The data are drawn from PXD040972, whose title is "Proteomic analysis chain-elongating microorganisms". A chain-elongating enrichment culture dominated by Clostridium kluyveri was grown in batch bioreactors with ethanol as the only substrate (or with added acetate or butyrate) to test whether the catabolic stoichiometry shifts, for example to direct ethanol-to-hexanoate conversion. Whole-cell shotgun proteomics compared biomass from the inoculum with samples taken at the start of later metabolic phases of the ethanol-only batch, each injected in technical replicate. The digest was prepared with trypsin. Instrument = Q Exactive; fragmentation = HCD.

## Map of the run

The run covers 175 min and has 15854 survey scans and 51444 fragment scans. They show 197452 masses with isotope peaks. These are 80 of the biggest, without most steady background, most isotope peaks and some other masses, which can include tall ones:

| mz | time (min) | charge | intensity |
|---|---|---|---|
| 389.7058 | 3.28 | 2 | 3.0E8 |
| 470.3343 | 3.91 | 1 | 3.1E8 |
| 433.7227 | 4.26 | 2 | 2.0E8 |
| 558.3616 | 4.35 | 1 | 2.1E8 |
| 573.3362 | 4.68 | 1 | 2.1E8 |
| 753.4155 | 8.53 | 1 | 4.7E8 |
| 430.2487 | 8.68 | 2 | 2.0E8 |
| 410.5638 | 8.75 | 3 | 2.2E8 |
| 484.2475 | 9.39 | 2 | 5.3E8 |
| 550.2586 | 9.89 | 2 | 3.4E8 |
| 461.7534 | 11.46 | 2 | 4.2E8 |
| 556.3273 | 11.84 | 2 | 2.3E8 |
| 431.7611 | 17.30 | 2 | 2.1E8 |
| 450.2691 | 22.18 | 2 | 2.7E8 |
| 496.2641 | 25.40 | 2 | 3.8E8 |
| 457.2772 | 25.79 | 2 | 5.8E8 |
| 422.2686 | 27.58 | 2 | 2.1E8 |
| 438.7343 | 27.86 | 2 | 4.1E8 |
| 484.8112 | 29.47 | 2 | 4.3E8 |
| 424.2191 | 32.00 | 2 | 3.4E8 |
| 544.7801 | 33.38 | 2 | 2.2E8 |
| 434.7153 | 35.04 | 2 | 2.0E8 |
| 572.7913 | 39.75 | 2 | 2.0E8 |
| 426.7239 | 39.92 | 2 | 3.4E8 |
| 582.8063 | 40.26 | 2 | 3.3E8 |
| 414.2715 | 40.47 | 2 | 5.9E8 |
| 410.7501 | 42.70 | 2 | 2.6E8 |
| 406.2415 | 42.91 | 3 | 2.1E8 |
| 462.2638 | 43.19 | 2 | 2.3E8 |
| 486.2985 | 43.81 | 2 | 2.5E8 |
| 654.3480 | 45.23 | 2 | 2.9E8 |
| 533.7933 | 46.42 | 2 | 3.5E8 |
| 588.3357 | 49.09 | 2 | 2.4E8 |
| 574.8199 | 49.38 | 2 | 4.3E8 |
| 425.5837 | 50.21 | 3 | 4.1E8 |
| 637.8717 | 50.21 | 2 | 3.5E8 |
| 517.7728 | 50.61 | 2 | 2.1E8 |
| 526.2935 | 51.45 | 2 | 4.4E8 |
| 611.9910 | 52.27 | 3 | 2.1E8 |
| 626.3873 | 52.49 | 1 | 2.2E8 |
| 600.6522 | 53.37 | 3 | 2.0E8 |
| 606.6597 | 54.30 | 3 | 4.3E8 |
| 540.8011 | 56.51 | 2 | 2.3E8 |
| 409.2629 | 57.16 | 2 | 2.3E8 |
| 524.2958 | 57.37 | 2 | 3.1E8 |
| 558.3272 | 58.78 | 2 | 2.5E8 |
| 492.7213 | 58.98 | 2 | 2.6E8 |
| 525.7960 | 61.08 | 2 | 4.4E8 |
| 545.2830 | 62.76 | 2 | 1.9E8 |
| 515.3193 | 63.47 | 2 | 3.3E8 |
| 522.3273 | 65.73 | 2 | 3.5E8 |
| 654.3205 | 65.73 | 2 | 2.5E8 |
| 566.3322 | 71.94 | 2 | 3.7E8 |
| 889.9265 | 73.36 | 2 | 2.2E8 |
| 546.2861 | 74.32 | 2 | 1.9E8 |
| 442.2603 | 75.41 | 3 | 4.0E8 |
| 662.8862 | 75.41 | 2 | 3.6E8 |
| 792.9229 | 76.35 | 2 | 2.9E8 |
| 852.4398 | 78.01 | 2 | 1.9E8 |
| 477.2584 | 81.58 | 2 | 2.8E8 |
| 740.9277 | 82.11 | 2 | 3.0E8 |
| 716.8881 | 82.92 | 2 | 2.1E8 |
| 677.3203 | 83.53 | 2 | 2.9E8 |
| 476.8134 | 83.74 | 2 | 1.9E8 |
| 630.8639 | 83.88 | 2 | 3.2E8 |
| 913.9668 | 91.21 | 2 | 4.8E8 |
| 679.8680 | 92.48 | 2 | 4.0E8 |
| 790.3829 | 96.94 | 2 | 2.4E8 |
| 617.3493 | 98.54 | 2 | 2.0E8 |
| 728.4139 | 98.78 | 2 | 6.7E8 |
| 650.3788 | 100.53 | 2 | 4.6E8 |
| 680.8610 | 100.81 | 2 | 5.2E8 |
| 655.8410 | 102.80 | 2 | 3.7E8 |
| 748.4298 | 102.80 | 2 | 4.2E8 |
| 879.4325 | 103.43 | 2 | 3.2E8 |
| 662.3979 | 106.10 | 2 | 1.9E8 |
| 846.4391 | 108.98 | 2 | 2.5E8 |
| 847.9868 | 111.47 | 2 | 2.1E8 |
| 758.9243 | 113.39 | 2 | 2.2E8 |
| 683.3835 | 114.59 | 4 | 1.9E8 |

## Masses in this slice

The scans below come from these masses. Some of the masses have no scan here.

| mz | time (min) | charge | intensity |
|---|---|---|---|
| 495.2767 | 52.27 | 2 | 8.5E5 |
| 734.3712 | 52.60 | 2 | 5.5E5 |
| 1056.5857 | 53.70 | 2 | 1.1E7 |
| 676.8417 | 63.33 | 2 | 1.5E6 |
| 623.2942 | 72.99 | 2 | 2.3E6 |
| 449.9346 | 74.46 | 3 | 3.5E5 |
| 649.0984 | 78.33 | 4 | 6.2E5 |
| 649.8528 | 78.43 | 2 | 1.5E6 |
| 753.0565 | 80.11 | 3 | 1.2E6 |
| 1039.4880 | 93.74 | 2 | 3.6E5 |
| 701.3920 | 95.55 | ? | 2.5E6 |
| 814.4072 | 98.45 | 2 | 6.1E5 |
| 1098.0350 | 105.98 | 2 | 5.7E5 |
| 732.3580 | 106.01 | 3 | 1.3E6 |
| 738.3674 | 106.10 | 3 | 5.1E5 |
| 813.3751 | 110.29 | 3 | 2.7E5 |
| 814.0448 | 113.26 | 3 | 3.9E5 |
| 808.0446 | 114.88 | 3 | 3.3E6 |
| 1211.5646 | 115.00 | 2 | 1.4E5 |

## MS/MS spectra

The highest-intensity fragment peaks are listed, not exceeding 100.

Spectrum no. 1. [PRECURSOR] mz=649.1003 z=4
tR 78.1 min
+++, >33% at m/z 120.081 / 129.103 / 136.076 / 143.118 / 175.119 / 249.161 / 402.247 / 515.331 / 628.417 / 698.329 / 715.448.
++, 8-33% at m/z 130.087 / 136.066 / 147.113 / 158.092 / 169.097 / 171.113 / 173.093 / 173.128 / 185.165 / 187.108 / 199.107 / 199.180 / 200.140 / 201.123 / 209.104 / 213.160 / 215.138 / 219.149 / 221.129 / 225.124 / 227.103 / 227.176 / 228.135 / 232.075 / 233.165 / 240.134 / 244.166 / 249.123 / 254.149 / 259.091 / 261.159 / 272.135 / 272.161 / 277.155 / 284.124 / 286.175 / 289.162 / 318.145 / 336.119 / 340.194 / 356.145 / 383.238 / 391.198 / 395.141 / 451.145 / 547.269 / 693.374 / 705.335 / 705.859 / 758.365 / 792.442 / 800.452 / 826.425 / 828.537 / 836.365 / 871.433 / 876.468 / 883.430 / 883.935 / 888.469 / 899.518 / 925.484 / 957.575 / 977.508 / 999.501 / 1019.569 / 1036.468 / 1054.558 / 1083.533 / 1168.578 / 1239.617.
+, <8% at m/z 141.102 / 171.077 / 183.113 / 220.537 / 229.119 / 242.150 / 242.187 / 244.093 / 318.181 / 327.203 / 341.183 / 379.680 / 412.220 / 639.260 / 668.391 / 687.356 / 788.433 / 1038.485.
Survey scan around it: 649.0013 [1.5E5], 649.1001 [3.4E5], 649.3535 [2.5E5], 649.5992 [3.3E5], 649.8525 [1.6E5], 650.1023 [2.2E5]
Likeliest peptide: KNHASGYIQKPADPEELSLLINR
Conf.: 99%
Fragment assignments: 175.12 -> y1 | 289.16 -> y2 | 402.25 -> y3 | 515.33 -> y4 | 628.42 -> y5 | 715.45 -> y6 | 828.54 -> y7 | 957.58 -> y8 | 758.37 -> b7 | 379.68 -> b7^2+ | 999.50 -> b9 | 705.86 -> b13^2+ | 883.43 -> b16^2+ | 158.09 -> y1-NH3 | 272.14 -> y2-NH3 | 284.12 -> internal-PAD | 356.15 -> internal-PEE | 412.22 -> internal-KPAD | 639.26 -> internal-PADPEE | 136.08 -> imm. Y | 883.94 -> b16^2+ isotope

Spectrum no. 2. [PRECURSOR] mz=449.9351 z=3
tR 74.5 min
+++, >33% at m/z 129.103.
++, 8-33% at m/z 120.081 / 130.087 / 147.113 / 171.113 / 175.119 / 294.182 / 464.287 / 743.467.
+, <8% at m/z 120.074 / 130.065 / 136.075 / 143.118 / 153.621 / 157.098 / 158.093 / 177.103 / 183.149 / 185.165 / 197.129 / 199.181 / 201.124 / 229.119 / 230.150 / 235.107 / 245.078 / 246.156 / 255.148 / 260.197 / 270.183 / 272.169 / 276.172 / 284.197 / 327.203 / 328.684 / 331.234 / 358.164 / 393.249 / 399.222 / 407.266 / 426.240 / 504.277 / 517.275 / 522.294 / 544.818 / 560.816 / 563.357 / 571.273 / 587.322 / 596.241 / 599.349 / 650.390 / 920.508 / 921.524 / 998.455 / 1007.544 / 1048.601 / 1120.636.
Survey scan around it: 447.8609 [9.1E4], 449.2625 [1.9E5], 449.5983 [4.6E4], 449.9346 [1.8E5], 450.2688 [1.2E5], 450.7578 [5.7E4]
Likeliest peptide: VKIDELKDFIK
Conf.: 99%
Fragment assignments: 147.11 -> y1 | 260.20 -> y2 | 407.27 -> y3 | 522.29 -> y4 | 650.39 -> y5 | 1007.54 -> y8 | 504.28 -> y8^2+ | 1120.64 -> y9 | 560.82 -> y9^2+ | 129.10 -> y1-H2O | 130.09 -> y1-NH3 | 358.16 -> internal-IDE | 120.08 -> imm. F

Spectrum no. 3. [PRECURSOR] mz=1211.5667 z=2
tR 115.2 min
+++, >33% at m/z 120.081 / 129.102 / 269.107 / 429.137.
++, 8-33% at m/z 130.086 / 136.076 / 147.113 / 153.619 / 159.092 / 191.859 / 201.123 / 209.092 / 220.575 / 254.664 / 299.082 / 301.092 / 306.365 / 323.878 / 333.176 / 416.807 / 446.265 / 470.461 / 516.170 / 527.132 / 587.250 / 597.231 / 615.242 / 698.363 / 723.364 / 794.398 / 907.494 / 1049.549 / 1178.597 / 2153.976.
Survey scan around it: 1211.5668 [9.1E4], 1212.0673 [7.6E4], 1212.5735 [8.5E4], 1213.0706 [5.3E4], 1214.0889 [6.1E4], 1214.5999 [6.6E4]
Likeliest peptide: MHC[Carbamidomethyl]SVMGQEALEAALANYLGEK
Conf.: 99%
Fragment assignments: 147.11 -> y1 | 333.18 -> y3 | 446.27 -> y4 | 723.36 -> y6 | 794.40 -> y7 | 907.49 -> y8 | 1049.55 -> y10 | 1178.60 -> y11 | 269.11 -> b2 | 429.14 -> b3 | 516.17 -> b4 | 615.24 -> b5 | 129.10 -> y1-H2O | 130.09 -> y1-NH3 | 597.23 -> b5-H2O | 136.08 -> imm. Y

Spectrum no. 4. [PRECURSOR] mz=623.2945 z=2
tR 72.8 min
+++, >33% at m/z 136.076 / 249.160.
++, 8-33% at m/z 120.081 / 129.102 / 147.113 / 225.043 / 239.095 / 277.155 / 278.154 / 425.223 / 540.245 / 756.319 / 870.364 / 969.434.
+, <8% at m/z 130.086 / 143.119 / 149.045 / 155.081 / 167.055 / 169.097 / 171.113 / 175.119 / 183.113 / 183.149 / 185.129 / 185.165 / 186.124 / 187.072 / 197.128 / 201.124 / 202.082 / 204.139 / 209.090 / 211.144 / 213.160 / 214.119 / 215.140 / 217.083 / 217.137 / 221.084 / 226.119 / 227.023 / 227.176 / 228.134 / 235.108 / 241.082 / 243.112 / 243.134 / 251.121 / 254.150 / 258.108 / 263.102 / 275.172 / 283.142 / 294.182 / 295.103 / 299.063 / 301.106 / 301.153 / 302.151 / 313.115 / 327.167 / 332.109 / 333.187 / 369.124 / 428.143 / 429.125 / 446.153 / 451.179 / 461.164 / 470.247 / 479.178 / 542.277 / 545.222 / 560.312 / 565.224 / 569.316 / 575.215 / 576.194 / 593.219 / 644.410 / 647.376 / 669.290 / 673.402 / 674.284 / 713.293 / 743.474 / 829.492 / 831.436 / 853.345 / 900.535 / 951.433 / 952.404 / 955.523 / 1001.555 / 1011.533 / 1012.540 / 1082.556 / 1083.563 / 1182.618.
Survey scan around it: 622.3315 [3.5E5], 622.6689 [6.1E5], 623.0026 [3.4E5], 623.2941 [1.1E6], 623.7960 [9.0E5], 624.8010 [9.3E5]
Likeliest peptide: YIVNSEDFMK
Conf.: 99%
Fragment assignments: 147.11 -> y1 | 278.15 -> y2 | 425.22 -> y3 | 540.25 -> y4 | 669.29 -> y5 | 756.32 -> y6 | 870.36 -> y7 | 969.43 -> y8 | 277.16 -> b2 | 129.10 -> y1-H2O | 130.09 -> y1-NH3 | 853.35 -> y7-NH3 | 951.43 -> y8-H2O | 952.40 -> y8-NH3 | 249.16 -> a2 | 185.17 -> internal-IV-CO | 186.12 -> internal-VN-CO | 202.08 -> internal-NS | 213.16 -> internal-IV | 214.12 -> internal-VN | 217.08 -> internal-SE | 235.11 -> internal-DF-CO | 263.10 -> internal-DF | 283.14 -> internal-VNS-H2O | 301.15 -> internal-VNS | 332.11 -> internal-SED | 446.15 -> internal-NSED | 479.18 -> internal-SEDF | 120.08 -> imm. F | 136.08 -> imm. Y

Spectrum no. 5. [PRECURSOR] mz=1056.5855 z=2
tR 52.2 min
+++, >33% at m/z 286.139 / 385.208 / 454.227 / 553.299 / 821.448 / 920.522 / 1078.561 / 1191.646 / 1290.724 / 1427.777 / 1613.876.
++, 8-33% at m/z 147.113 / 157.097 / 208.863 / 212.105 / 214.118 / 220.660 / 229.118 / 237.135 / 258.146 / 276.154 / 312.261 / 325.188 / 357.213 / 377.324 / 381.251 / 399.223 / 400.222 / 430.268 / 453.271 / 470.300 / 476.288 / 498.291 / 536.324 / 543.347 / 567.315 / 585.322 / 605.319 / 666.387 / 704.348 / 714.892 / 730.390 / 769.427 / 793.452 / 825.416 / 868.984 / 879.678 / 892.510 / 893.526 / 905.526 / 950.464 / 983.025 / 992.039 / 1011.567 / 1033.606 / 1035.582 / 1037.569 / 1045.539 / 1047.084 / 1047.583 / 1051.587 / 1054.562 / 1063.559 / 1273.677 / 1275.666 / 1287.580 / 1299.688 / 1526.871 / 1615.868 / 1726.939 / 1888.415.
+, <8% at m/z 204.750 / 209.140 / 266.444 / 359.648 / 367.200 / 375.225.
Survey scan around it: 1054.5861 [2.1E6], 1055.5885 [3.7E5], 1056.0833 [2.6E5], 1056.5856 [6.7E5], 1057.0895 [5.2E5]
Likeliest peptide: VGEVISVHVIPRPHTDVEK with an M+1 precursor
Conf.: 90%
Competing matches: VGELVSVHVIPRPHTDVEK with an M+1 precursor (10%)
The fragments do not clearly separate these candidates.
Fragment assignments (best match): 147.11 -> y1 | 276.15 -> y2 | 375.23 -> y3 | 825.42 -> y7 | 1078.56 -> y9 | 1191.65 -> y10 | 1290.72 -> y11 | 1427.78 -> y12 | 1526.87 -> y13 | 1613.88 -> y14 | 1726.94 -> y15 | 157.10 -> b2 | 286.14 -> b3 | 385.21 -> b4 | 498.29 -> b5 | 585.32 -> b6 | 821.45 -> b8 | 920.52 -> b9 | 1033.61 -> b10 | 868.98 -> b16^2+ | 983.03 -> b18^2+ | 357.21 -> y3-H2O | 1273.68 -> y11-NH3 | 367.20 -> b4-H2O | 567.32 -> b6-H2O | 666.39 -> b7-H2O | 258.15 -> a3 | 470.30 -> a5 | 793.45 -> a8 | 1047.08 -> prec-H2O^2+ | 1047.58 -> prec-NH3^2+ | 209.14 -> internal-VH-CO | 229.12 -> internal-EV | 237.14 -> internal-VH | 399.22 -> internal-GEVI | 704.35 -> internal-PRPHTD

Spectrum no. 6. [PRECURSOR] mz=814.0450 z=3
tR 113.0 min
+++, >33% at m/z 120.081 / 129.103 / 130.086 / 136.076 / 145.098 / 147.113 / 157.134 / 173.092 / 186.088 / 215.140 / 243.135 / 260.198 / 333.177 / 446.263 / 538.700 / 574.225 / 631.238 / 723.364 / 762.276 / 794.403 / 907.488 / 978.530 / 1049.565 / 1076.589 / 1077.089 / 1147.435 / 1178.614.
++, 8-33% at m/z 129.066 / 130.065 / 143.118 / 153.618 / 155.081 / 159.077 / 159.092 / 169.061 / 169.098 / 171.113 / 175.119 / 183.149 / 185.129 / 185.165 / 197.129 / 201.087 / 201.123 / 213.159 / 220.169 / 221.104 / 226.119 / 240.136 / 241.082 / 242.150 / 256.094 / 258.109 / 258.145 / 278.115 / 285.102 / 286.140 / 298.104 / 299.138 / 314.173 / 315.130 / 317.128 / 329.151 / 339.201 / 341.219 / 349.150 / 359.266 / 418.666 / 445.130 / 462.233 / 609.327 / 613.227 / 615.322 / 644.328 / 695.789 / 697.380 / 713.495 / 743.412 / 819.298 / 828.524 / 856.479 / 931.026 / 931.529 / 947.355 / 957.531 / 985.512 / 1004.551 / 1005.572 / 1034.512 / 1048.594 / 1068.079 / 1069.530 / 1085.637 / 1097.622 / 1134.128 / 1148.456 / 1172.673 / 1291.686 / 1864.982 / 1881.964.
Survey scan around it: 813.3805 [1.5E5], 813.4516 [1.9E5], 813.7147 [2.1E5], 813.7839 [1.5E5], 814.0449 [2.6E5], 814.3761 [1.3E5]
Likeliest peptide: M[Oxidation]HC[Carbamidomethyl]SVMGQEALEAALANYLGEK with an M+2 precursor
Conf.: 99%
Fragment assignments: 147.11 -> y1 | 333.18 -> y3 | 446.26 -> y4 | 609.33 -> y5 | 723.36 -> y6 | 794.40 -> y7 | 907.49 -> y8 | 978.53 -> y9 | 1049.57 -> y10 | 1178.61 -> y11 | 1291.69 -> y12 | 285.10 -> b2 | 445.13 -> b3 | 631.24 -> b5 | 762.28 -> b6 | 819.30 -> b7 | 947.36 -> b8 | 538.70 -> b9^2+ | 1147.44 -> b10 | 574.23 -> b10^2+ | 129.10 -> y1-H2O | 130.09 -> y1-NH3 | 258.15 -> y2-H2O | 221.10 -> b2-CH4SO | 613.23 -> b5-H2O | 314.17 -> internal-EAL | 315.13 -> internal-GQE | 317.13 -> internal-MGQ | 349.15 -> internal-ANY | 462.23 -> internal-LANY | 136.08 -> imm. Y

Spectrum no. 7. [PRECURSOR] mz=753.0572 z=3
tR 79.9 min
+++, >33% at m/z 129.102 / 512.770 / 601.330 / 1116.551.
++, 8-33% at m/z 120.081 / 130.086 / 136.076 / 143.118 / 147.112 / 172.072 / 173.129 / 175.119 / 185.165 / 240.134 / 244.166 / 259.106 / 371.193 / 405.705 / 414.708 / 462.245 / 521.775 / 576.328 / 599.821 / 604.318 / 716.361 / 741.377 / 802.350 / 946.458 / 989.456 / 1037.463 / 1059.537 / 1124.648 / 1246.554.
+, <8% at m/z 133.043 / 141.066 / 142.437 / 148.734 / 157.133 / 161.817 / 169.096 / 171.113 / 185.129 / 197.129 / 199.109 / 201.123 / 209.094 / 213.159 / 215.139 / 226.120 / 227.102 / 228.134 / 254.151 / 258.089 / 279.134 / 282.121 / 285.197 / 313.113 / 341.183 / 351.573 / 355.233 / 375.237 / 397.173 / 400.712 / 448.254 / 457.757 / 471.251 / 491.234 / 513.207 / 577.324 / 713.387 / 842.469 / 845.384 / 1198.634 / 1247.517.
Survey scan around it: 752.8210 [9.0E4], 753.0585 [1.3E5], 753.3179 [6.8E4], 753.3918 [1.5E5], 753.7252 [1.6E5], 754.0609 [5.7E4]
Likeliest peptide: RGYNIHSLTVGITEDPEISR
Conf.: 99%
Fragment assignments: 175.12 -> y1 | 375.24 -> y3 | 601.33 -> y5 | 716.36 -> y6 | 946.46 -> y8 | 1059.54 -> y9 | 1116.55 -> y10 | 491.23 -> b4 | 604.32 -> b5 | 741.38 -> b6 | 371.19 -> b6^2+ | 414.71 -> b7^2+ | 471.25 -> b8^2+ | 521.78 -> b9^2+ | 1198.63 -> b11 | 599.82 -> b11^2+ | 405.71 -> b7-H2O^2+ | 462.25 -> b8-H2O^2+ | 512.77 -> b9-H2O^2+ | 576.33 -> a5 | 713.39 -> a6 | 143.12 -> internal-GI-CO | 171.11 -> internal-GI | 173.13 -> internal-SL-CO | 197.13 -> internal-LT-H2O | 199.11 -> internal-PE-CO | 201.12 -> internal-SL | 209.09 -> internal-PE-H2O | 215.14 -> internal-LT | 227.10 -> internal-PE | 228.13 -> internal-NI | 136.08 -> imm. Y

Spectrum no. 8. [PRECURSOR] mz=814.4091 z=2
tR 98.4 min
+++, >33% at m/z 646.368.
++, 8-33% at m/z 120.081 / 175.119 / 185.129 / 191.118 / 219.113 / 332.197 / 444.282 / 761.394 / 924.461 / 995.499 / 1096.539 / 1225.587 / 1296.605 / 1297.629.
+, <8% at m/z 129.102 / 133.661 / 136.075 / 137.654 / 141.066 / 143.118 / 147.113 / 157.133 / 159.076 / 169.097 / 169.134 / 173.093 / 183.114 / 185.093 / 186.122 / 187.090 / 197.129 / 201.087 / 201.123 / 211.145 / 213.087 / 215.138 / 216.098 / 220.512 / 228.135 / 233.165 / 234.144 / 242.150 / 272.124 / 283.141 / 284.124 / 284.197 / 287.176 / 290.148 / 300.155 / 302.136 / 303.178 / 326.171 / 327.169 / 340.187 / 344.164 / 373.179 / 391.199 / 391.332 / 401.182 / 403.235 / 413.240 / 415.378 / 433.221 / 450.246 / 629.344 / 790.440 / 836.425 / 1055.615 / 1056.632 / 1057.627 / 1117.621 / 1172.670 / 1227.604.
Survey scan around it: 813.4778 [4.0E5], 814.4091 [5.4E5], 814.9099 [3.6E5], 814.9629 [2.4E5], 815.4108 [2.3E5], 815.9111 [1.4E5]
Likeliest peptide: AFIAETAYDPVFGAR
Conf.: 99%
Fragment assignments: 175.12 -> y1 | 303.18 -> y3 | 450.25 -> y4 | 646.37 -> y6 | 761.39 -> y7 | 924.46 -> y8 | 995.50 -> y9 | 1096.54 -> y10 | 1225.59 -> y11 | 219.11 -> b2 | 332.20 -> b3 | 403.24 -> b4 | 433.22 -> y4-NH3 | 629.34 -> y6-NH3 | 191.12 -> a2 | 157.13 -> internal-IA-CO | 169.13 -> internal-PV-CO | 173.09 -> internal-TA | 185.09 -> internal-DP-CO | 185.13 -> internal-IA | 197.13 -> internal-PV | 201.09 -> internal-AE | 213.09 -> internal-DP | 284.12 -> internal-AET-H2O | 302.14 -> internal-AET | 120.08 -> imm. F | 136.08 -> imm. Y

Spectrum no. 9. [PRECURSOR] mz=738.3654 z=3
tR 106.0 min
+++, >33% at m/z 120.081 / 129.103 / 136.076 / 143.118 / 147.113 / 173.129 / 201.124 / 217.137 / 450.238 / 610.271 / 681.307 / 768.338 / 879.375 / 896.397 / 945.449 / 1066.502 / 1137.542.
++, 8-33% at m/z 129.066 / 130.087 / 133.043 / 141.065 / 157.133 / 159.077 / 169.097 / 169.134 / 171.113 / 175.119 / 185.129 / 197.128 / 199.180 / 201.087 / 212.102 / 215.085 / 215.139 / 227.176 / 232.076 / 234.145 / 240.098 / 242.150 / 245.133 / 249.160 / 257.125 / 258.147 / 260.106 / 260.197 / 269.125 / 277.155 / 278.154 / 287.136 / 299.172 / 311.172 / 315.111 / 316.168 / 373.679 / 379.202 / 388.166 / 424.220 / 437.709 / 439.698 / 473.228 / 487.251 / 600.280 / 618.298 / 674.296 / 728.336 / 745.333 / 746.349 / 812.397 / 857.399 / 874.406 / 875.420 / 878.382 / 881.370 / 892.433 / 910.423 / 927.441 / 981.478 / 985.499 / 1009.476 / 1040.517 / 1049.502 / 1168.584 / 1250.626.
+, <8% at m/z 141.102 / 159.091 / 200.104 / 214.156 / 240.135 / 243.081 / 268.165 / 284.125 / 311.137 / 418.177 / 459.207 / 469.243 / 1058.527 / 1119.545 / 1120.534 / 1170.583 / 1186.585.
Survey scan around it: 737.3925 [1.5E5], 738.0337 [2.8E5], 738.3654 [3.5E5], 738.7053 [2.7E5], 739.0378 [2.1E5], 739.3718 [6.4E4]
Likeliest peptide: TVGTQM[Oxidation]QQAIAGIQSAC[Carbamidomethyl]ATMK with an M+2 precursor
Conf.: 85%
Fragment assignments: 147.11 -> y1 | 278.15 -> y2 | 379.20 -> y3 | 450.24 -> y4 | 610.27 -> y5 | 681.31 -> y6 | 768.34 -> y7 | 896.40 -> y8 | 1009.48 -> y9 | 1066.50 -> y10 | 1137.54 -> y11 | 1250.63 -> y12 | 201.12 -> b2 | 258.15 -> b3 | 487.25 -> b5 | 129.10 -> y1-H2O | 130.09 -> y1-NH3 | 878.38 -> y8-H2O | 879.38 -> y8-NH3 | 439.70 -> y8-H2O^2+ | 240.14 -> b3-H2O | 469.24 -> b5-H2O | 173.13 -> a2 | 129.07 -> internal-AG | 141.07 -> internal-GT-H2O | 143.12 -> internal-GI-CO | 157.13 -> internal-AI-CO | 159.08 -> internal-GT | 171.11 -> internal-GI | 185.13 -> internal-AI | 200.10 -> internal-QA | 214.16 -> internal-IQ-CO | 232.08 -> internal-AC[Carbamidomethyl] | 242.15 -> internal-IQ | 257.13 -> internal-QQ | 269.13 -> internal-GTQ-H2O | 287.14 -> internal-GTQ | 299.17 -> internal-GIQ | 133.04 -> imm. C(cam)

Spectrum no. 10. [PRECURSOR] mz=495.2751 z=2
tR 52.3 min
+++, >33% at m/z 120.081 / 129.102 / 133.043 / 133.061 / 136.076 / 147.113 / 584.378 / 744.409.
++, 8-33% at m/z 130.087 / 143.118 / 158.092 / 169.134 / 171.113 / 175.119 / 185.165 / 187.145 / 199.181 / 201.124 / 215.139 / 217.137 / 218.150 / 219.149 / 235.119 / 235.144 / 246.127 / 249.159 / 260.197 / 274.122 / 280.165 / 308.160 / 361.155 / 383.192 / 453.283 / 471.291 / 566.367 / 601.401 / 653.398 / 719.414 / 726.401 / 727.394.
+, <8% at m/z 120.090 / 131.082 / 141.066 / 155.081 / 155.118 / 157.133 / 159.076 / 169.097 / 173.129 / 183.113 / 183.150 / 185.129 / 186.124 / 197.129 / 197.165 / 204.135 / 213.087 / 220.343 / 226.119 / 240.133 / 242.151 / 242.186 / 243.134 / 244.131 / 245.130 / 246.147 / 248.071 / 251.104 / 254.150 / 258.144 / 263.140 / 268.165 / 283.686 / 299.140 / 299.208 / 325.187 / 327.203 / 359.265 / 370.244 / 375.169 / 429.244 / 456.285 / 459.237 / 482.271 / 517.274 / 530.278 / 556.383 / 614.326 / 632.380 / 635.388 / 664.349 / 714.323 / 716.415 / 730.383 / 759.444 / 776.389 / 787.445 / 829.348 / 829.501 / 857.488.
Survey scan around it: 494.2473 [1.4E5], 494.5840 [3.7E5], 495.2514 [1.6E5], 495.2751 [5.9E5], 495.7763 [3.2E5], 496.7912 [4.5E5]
Likeliest peptide: KGLATLC[Carbamidomethyl]IGG
Conf.: 99%
Fragment assignments: 133.06 -> y2 | 246.15 -> y3 | 186.12 -> b2 | 299.21 -> b3 | 370.24 -> b4 | 471.29 -> b5 | 584.38 -> b6 | 744.41 -> b7 | 857.49 -> b8 | 429.24 -> b8^2+ | 169.10 -> b2-NH3 | 453.28 -> b5-H2O | 566.37 -> b6-H2O | 283.69 -> b6-H2O^2+ | 726.40 -> b7-H2O | 556.38 -> a6 | 716.42 -> a7 | 829.50 -> a8 | 242.15 -> internal-GLA | 375.17 -> internal-TLC[Carbamidomethyl] | 133.04 -> imm. C(cam)

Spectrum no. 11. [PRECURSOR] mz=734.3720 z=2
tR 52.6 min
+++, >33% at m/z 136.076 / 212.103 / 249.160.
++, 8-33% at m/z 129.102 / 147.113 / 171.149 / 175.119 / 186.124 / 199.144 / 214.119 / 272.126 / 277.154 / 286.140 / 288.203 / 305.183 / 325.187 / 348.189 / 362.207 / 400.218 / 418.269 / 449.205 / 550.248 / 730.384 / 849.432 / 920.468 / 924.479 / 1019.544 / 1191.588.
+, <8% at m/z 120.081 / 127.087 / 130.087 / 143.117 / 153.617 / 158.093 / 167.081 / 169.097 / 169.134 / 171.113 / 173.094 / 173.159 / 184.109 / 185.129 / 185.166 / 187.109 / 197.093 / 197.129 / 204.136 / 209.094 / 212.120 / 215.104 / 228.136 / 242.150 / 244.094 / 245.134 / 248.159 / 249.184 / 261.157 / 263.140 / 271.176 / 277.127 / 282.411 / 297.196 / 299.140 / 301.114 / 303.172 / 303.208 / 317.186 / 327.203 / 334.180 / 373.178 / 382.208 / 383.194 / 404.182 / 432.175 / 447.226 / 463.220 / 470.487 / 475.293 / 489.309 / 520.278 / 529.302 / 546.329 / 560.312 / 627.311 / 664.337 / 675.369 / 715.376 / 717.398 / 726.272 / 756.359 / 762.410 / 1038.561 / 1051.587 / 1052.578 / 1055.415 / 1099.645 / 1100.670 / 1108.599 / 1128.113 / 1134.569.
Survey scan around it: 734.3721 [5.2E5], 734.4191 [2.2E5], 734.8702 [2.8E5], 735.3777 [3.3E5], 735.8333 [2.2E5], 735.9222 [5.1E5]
Likeliest peptide: YLGDVASSEQIGTK
Conf.: 99%
Fragment assignments: 147.11 -> y1 | 248.16 -> y2 | 305.18 -> y3 | 418.27 -> y4 | 546.33 -> y5 | 675.37 -> y6 | 762.41 -> y7 | 849.43 -> y8 | 920.47 -> y9 | 1019.54 -> y10 | 1134.57 -> y11 | 1191.59 -> y12 | 277.15 -> b2 | 334.18 -> b3 | 449.21 -> b4 | 129.10 -> y1-H2O | 130.09 -> y1-NH3 | 529.30 -> y5-NH3 | 249.16 -> a2 | 272.13 -> internal-GDV | 286.14 -> internal-LGD | 400.22 -> internal-QIGT | 432.18 -> internal-SSEQ | 136.08 -> imm. Y

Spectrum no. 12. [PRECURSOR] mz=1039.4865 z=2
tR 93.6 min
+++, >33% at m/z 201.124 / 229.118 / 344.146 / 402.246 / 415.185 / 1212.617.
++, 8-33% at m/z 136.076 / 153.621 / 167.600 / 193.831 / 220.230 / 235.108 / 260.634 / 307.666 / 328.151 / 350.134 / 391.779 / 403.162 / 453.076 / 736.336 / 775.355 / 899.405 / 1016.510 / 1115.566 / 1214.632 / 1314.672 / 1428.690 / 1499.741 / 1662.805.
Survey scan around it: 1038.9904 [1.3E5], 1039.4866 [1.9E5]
Likeliest peptide: DIDAYADTPVIQEEDLNR with an M+1 precursor
Conf.: 99%
Fragment assignments: 402.25 -> y3 | 775.36 -> y6 | 1016.51 -> y8 | 1115.57 -> y9 | 1212.62 -> y10 | 1428.69 -> y12 | 1499.74 -> y13 | 1662.81 -> y14 | 229.12 -> b2 | 344.15 -> b3 | 415.19 -> b4 | 201.12 -> a2 | 235.11 -> internal-AY | 350.13 -> internal-DAY | 136.08 -> imm. Y

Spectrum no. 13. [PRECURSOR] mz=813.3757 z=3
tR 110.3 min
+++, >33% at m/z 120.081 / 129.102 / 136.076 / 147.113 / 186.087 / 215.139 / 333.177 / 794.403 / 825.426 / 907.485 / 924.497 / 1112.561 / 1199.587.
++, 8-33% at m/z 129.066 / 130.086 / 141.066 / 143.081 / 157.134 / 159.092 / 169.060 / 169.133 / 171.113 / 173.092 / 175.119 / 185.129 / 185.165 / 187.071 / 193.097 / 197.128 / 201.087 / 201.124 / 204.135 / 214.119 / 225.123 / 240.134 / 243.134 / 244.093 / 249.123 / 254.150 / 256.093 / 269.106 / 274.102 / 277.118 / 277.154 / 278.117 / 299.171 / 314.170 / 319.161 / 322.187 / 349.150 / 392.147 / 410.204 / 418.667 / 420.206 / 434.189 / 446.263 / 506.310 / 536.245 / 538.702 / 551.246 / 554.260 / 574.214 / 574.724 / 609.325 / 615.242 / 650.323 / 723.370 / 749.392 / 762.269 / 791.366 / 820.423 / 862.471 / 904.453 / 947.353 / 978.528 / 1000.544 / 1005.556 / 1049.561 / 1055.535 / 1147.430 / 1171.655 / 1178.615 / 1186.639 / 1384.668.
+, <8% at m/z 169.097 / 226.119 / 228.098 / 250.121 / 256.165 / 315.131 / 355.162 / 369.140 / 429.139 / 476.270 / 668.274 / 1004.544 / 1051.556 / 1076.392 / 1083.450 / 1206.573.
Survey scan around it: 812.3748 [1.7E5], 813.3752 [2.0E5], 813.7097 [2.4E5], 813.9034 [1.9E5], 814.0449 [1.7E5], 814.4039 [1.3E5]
Against scan 3, the neutral mass is about 15.99 Da heavier. Recurring here: that scan's y1, y3, y4, y6, y7, y8, y10 and y11.
Likeliest peptide: MHC[Carbamidomethyl]SVM[Oxidation]GQEALEAALANYLGEK
Conf.: 99%
Fragment assignments: 147.11 -> y1 | 333.18 -> y3 | 446.26 -> y4 | 609.33 -> y5 | 723.37 -> y6 | 794.40 -> y7 | 907.49 -> y8 | 978.53 -> y9 | 1049.56 -> y10 | 1178.62 -> y11 | 269.11 -> b2 | 429.14 -> b3 | 615.24 -> b5 | 762.27 -> b6 | 947.35 -> b8 | 1076.39 -> b9 | 538.70 -> b9^2+ | 1147.43 -> b10 | 574.21 -> b10^2+ | 129.10 -> y1-H2O | 130.09 -> y1-NH3 | 256.17 -> internal-AAL | 299.17 -> internal-LAN | 314.17 -> internal-EAL | 315.13 -> internal-GQE | 349.15 -> internal-ANY | 136.08 -> imm. Y

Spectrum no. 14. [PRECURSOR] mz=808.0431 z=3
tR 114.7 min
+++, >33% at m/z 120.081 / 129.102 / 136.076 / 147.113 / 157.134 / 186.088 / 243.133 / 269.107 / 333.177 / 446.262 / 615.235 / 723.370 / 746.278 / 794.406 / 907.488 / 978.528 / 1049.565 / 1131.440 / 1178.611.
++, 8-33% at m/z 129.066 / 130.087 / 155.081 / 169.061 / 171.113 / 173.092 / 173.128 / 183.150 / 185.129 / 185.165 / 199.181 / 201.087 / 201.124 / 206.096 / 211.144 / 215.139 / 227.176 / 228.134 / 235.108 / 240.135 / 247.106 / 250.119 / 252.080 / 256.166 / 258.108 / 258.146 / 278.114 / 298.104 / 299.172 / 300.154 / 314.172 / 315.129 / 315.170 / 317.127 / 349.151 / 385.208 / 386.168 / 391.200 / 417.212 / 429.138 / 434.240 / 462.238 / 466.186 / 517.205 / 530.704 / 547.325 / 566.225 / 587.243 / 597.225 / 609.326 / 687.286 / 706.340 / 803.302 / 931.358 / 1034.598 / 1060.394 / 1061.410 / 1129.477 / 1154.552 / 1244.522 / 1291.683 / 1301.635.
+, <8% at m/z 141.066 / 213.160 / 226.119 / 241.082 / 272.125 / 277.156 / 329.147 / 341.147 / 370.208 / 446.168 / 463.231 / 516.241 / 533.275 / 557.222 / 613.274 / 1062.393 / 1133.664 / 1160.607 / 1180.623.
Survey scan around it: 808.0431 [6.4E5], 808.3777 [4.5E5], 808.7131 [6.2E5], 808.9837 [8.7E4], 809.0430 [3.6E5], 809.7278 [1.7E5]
The same neutral mass as scan 3, at another charge and at about the same time. Shared peaks include scan 3's y1, y3, y4, y6, y7, y8, y10 and y11.
Likeliest peptide: MHC[Carbamidomethyl]SVMGQEALEAALANYLGEK
Conf.: 99%
Fragment assignments: 147.11 -> y1 | 333.18 -> y3 | 446.26 -> y4 | 609.33 -> y5 | 723.37 -> y6 | 794.41 -> y7 | 907.49 -> y8 | 978.53 -> y9 | 1049.57 -> y10 | 1178.61 -> y11 | 1291.68 -> y12 | 269.11 -> b2 | 429.14 -> b3 | 615.24 -> b5 | 746.28 -> b6 | 803.30 -> b7 | 931.36 -> b8 | 466.19 -> b8^2+ | 1060.39 -> b9 | 530.70 -> b9^2+ | 1131.44 -> b10 | 566.23 -> b10^2+ | 1244.52 -> b11 | 687.29 -> b12^2+ | 129.10 -> y1-H2O | 130.09 -> y1-NH3 | 258.15 -> y2-H2O | 315.17 -> y3-H2O | 706.34 -> y6-NH3 | 597.23 -> b5-H2O | 557.22 -> b10-H2O^2+ | 587.24 -> a5 | 157.13 -> internal-AL-CO | 171.11 -> internal-LG | 173.09 -> internal-EA-CO | 185.13 -> internal-AL | 186.09 -> internal-GQ | 201.09 -> internal-EA | 215.14 -> internal-LE-CO | 243.13 -> internal-LE | 250.12 -> internal-NY-CO | 256.17 -> internal-AAL | 258.11 -> internal-QE | 272.13 -> internal-EAA | 277.16 -> internal-YL | 278.11 -> internal-NY | 299.17 -> internal-LAN | 300.15 -> internal-LGE | 314.17 -> internal-EAL | 315.13 -> internal-GQE | 317.13 -> internal-MGQ | 329.15 -> internal-QEA | 349.15 -> internal-ANY | 370.21 -> internal-ALAN | 385.21 -> internal-ALEA | 386.17 -> internal-GQEA | 391.20 -> internal-NYL | 446.17 -> internal-MGQE | 462.24 -> internal-LANY | 136.08 -> imm. Y

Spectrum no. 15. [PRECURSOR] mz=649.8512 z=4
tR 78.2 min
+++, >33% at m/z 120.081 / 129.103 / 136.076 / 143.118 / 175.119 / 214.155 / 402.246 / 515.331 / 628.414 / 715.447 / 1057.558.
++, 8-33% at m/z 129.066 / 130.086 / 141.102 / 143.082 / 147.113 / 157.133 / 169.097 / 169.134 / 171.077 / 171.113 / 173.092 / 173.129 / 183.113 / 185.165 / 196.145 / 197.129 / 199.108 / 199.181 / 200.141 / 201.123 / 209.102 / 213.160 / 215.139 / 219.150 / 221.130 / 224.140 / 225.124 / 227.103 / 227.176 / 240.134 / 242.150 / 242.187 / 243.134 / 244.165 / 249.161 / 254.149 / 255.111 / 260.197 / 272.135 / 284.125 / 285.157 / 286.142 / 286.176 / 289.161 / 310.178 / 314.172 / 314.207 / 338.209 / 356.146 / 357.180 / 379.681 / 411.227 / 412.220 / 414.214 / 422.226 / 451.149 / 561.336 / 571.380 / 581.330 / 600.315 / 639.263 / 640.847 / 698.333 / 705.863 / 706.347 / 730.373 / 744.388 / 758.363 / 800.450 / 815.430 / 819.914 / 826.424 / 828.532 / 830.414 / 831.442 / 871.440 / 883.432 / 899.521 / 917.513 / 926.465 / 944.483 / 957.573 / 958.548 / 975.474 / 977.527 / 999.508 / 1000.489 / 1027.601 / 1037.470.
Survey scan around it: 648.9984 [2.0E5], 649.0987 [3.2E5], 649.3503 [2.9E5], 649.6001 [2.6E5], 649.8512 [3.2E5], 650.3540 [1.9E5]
Likeliest peptide: KNHASGYIQKPADPEELSLLINR with an M+3 precursor
Conf.: 99%
Fragment assignments: 175.12 -> y1 | 289.16 -> y2 | 402.25 -> y3 | 515.33 -> y4 | 628.41 -> y5 | 715.45 -> y6 | 828.53 -> y7 | 957.57 -> y8 | 758.36 -> b7 | 379.68 -> b7^2+ | 871.44 -> b8 | 999.51 -> b9 | 705.86 -> b13^2+ | 883.43 -> b16^2+ | 272.14 -> y2-NH3 | 640.85 -> y11-H2O^2+ | 284.13 -> internal-PAD | 314.21 -> internal-LSL | 356.15 -> internal-PEE | 412.22 -> internal-KPAD | 639.26 -> internal-PADPEE | 136.08 -> imm. Y

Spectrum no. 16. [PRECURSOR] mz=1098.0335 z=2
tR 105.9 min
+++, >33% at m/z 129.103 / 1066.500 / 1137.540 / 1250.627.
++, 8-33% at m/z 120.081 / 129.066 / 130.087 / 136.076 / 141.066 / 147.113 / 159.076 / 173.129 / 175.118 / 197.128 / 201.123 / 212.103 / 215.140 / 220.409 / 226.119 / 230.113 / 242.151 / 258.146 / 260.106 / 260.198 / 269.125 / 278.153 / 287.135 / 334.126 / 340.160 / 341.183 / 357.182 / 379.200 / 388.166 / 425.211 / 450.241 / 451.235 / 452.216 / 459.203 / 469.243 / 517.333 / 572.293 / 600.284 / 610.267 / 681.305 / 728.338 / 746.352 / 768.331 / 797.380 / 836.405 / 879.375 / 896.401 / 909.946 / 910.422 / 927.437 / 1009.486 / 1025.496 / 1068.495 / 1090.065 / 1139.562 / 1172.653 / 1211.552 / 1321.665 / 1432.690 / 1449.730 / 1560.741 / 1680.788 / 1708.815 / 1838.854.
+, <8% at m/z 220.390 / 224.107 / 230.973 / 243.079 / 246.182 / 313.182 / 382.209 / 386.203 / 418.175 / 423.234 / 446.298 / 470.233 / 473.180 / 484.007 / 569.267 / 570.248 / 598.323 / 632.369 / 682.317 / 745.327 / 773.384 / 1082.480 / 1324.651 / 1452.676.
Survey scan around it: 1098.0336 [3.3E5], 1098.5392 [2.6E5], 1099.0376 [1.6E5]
Likeliest peptide: TVGTQMQQAIAGIQSAC[Carbamidomethyl]ATMK
Conf.: 99%
Fragment assignments: 147.11 -> y1 | 278.15 -> y2 | 379.20 -> y3 | 450.24 -> y4 | 610.27 -> y5 | 681.31 -> y6 | 768.33 -> y7 | 896.40 -> y8 | 1009.49 -> y9 | 1066.50 -> y10 | 1137.54 -> y11 | 569.27 -> y11^2+ | 1250.63 -> y12 | 1321.67 -> y13 | 1449.73 -> y14 | 1708.82 -> y16 | 201.12 -> b2 | 258.15 -> b3 | 746.35 -> b7 | 129.10 -> y1-H2O | 130.09 -> y1-NH3 | 879.38 -> y8-NH3 | 1432.69 -> y14-NH3 | 1560.74 -> y15-NH3 | 909.95 -> y17-H2O^2+ | 910.42 -> y17-NH3^2+ | 341.18 -> b4-H2O | 469.24 -> b5-H2O | 470.23 -> b5-NH3 | 600.28 -> b6-H2O | 728.34 -> b7-H2O | 927.44 -> b9-H2O | 173.13 -> a2 | 129.07 -> internal-AG | 141.07 -> internal-GT-H2O | 159.08 -> internal-GT | 212.10 -> internal-TQ-H2O | 230.11 -> internal-TQ | 242.15 -> internal-IQ | 260.11 -> internal-QM | 269.13 -> internal-GTQ-H2O | 287.14 -> internal-GTQ | 386.20 -> internal-VGTQ | 388.17 -> internal-QMQ | 418.18 -> internal-GTQM | 459.20 -> internal-MQQA

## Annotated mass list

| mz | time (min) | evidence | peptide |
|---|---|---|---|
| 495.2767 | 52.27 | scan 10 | KGLATLC[Carbamidomethyl]IGG |
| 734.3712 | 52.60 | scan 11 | YLGDVASSEQIGTK |
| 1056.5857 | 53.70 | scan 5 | VGEVISVHVIPRPHTDVEK with an M+1 precursor |
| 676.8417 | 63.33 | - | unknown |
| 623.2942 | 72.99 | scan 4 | YIVNSEDFMK |
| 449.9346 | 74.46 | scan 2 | VKIDELKDFIK |
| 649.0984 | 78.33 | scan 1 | KNHASGYIQKPADPEELSLLINR |
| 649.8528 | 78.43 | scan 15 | KNHASGYIQKPADPEELSLLINR with an M+3 precursor |
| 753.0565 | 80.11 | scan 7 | RGYNIHSLTVGITEDPEISR |
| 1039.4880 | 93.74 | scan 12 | DIDAYADTPVIQEEDLNR with an M+1 precursor |
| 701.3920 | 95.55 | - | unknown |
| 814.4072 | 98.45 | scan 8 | AFIAETAYDPVFGAR |
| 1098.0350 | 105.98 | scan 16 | TVGTQMQQAIAGIQSAC[Carbamidomethyl]ATMK |
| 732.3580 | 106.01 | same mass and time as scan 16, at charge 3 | TVGTQMQQAIAGIQSAC[Carbamidomethyl]ATMK |
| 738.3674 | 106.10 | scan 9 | TVGTQM[Oxidation]QQAIAGIQSAC[Carbamidomethyl]ATMK with an M+2 precursor |
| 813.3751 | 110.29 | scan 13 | MHC[Carbamidomethyl]SVM[Oxidation]GQEALEAALANYLGEK |
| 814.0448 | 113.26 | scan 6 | M[Oxidation]HC[Carbamidomethyl]SVMGQEALEAALANYLGEK with an M+2 precursor |
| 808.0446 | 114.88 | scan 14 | MHC[Carbamidomethyl]SVMGQEALEAALANYLGEK |
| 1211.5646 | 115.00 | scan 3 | MHC[Carbamidomethyl]SVMGQEALEAALANYLGEK |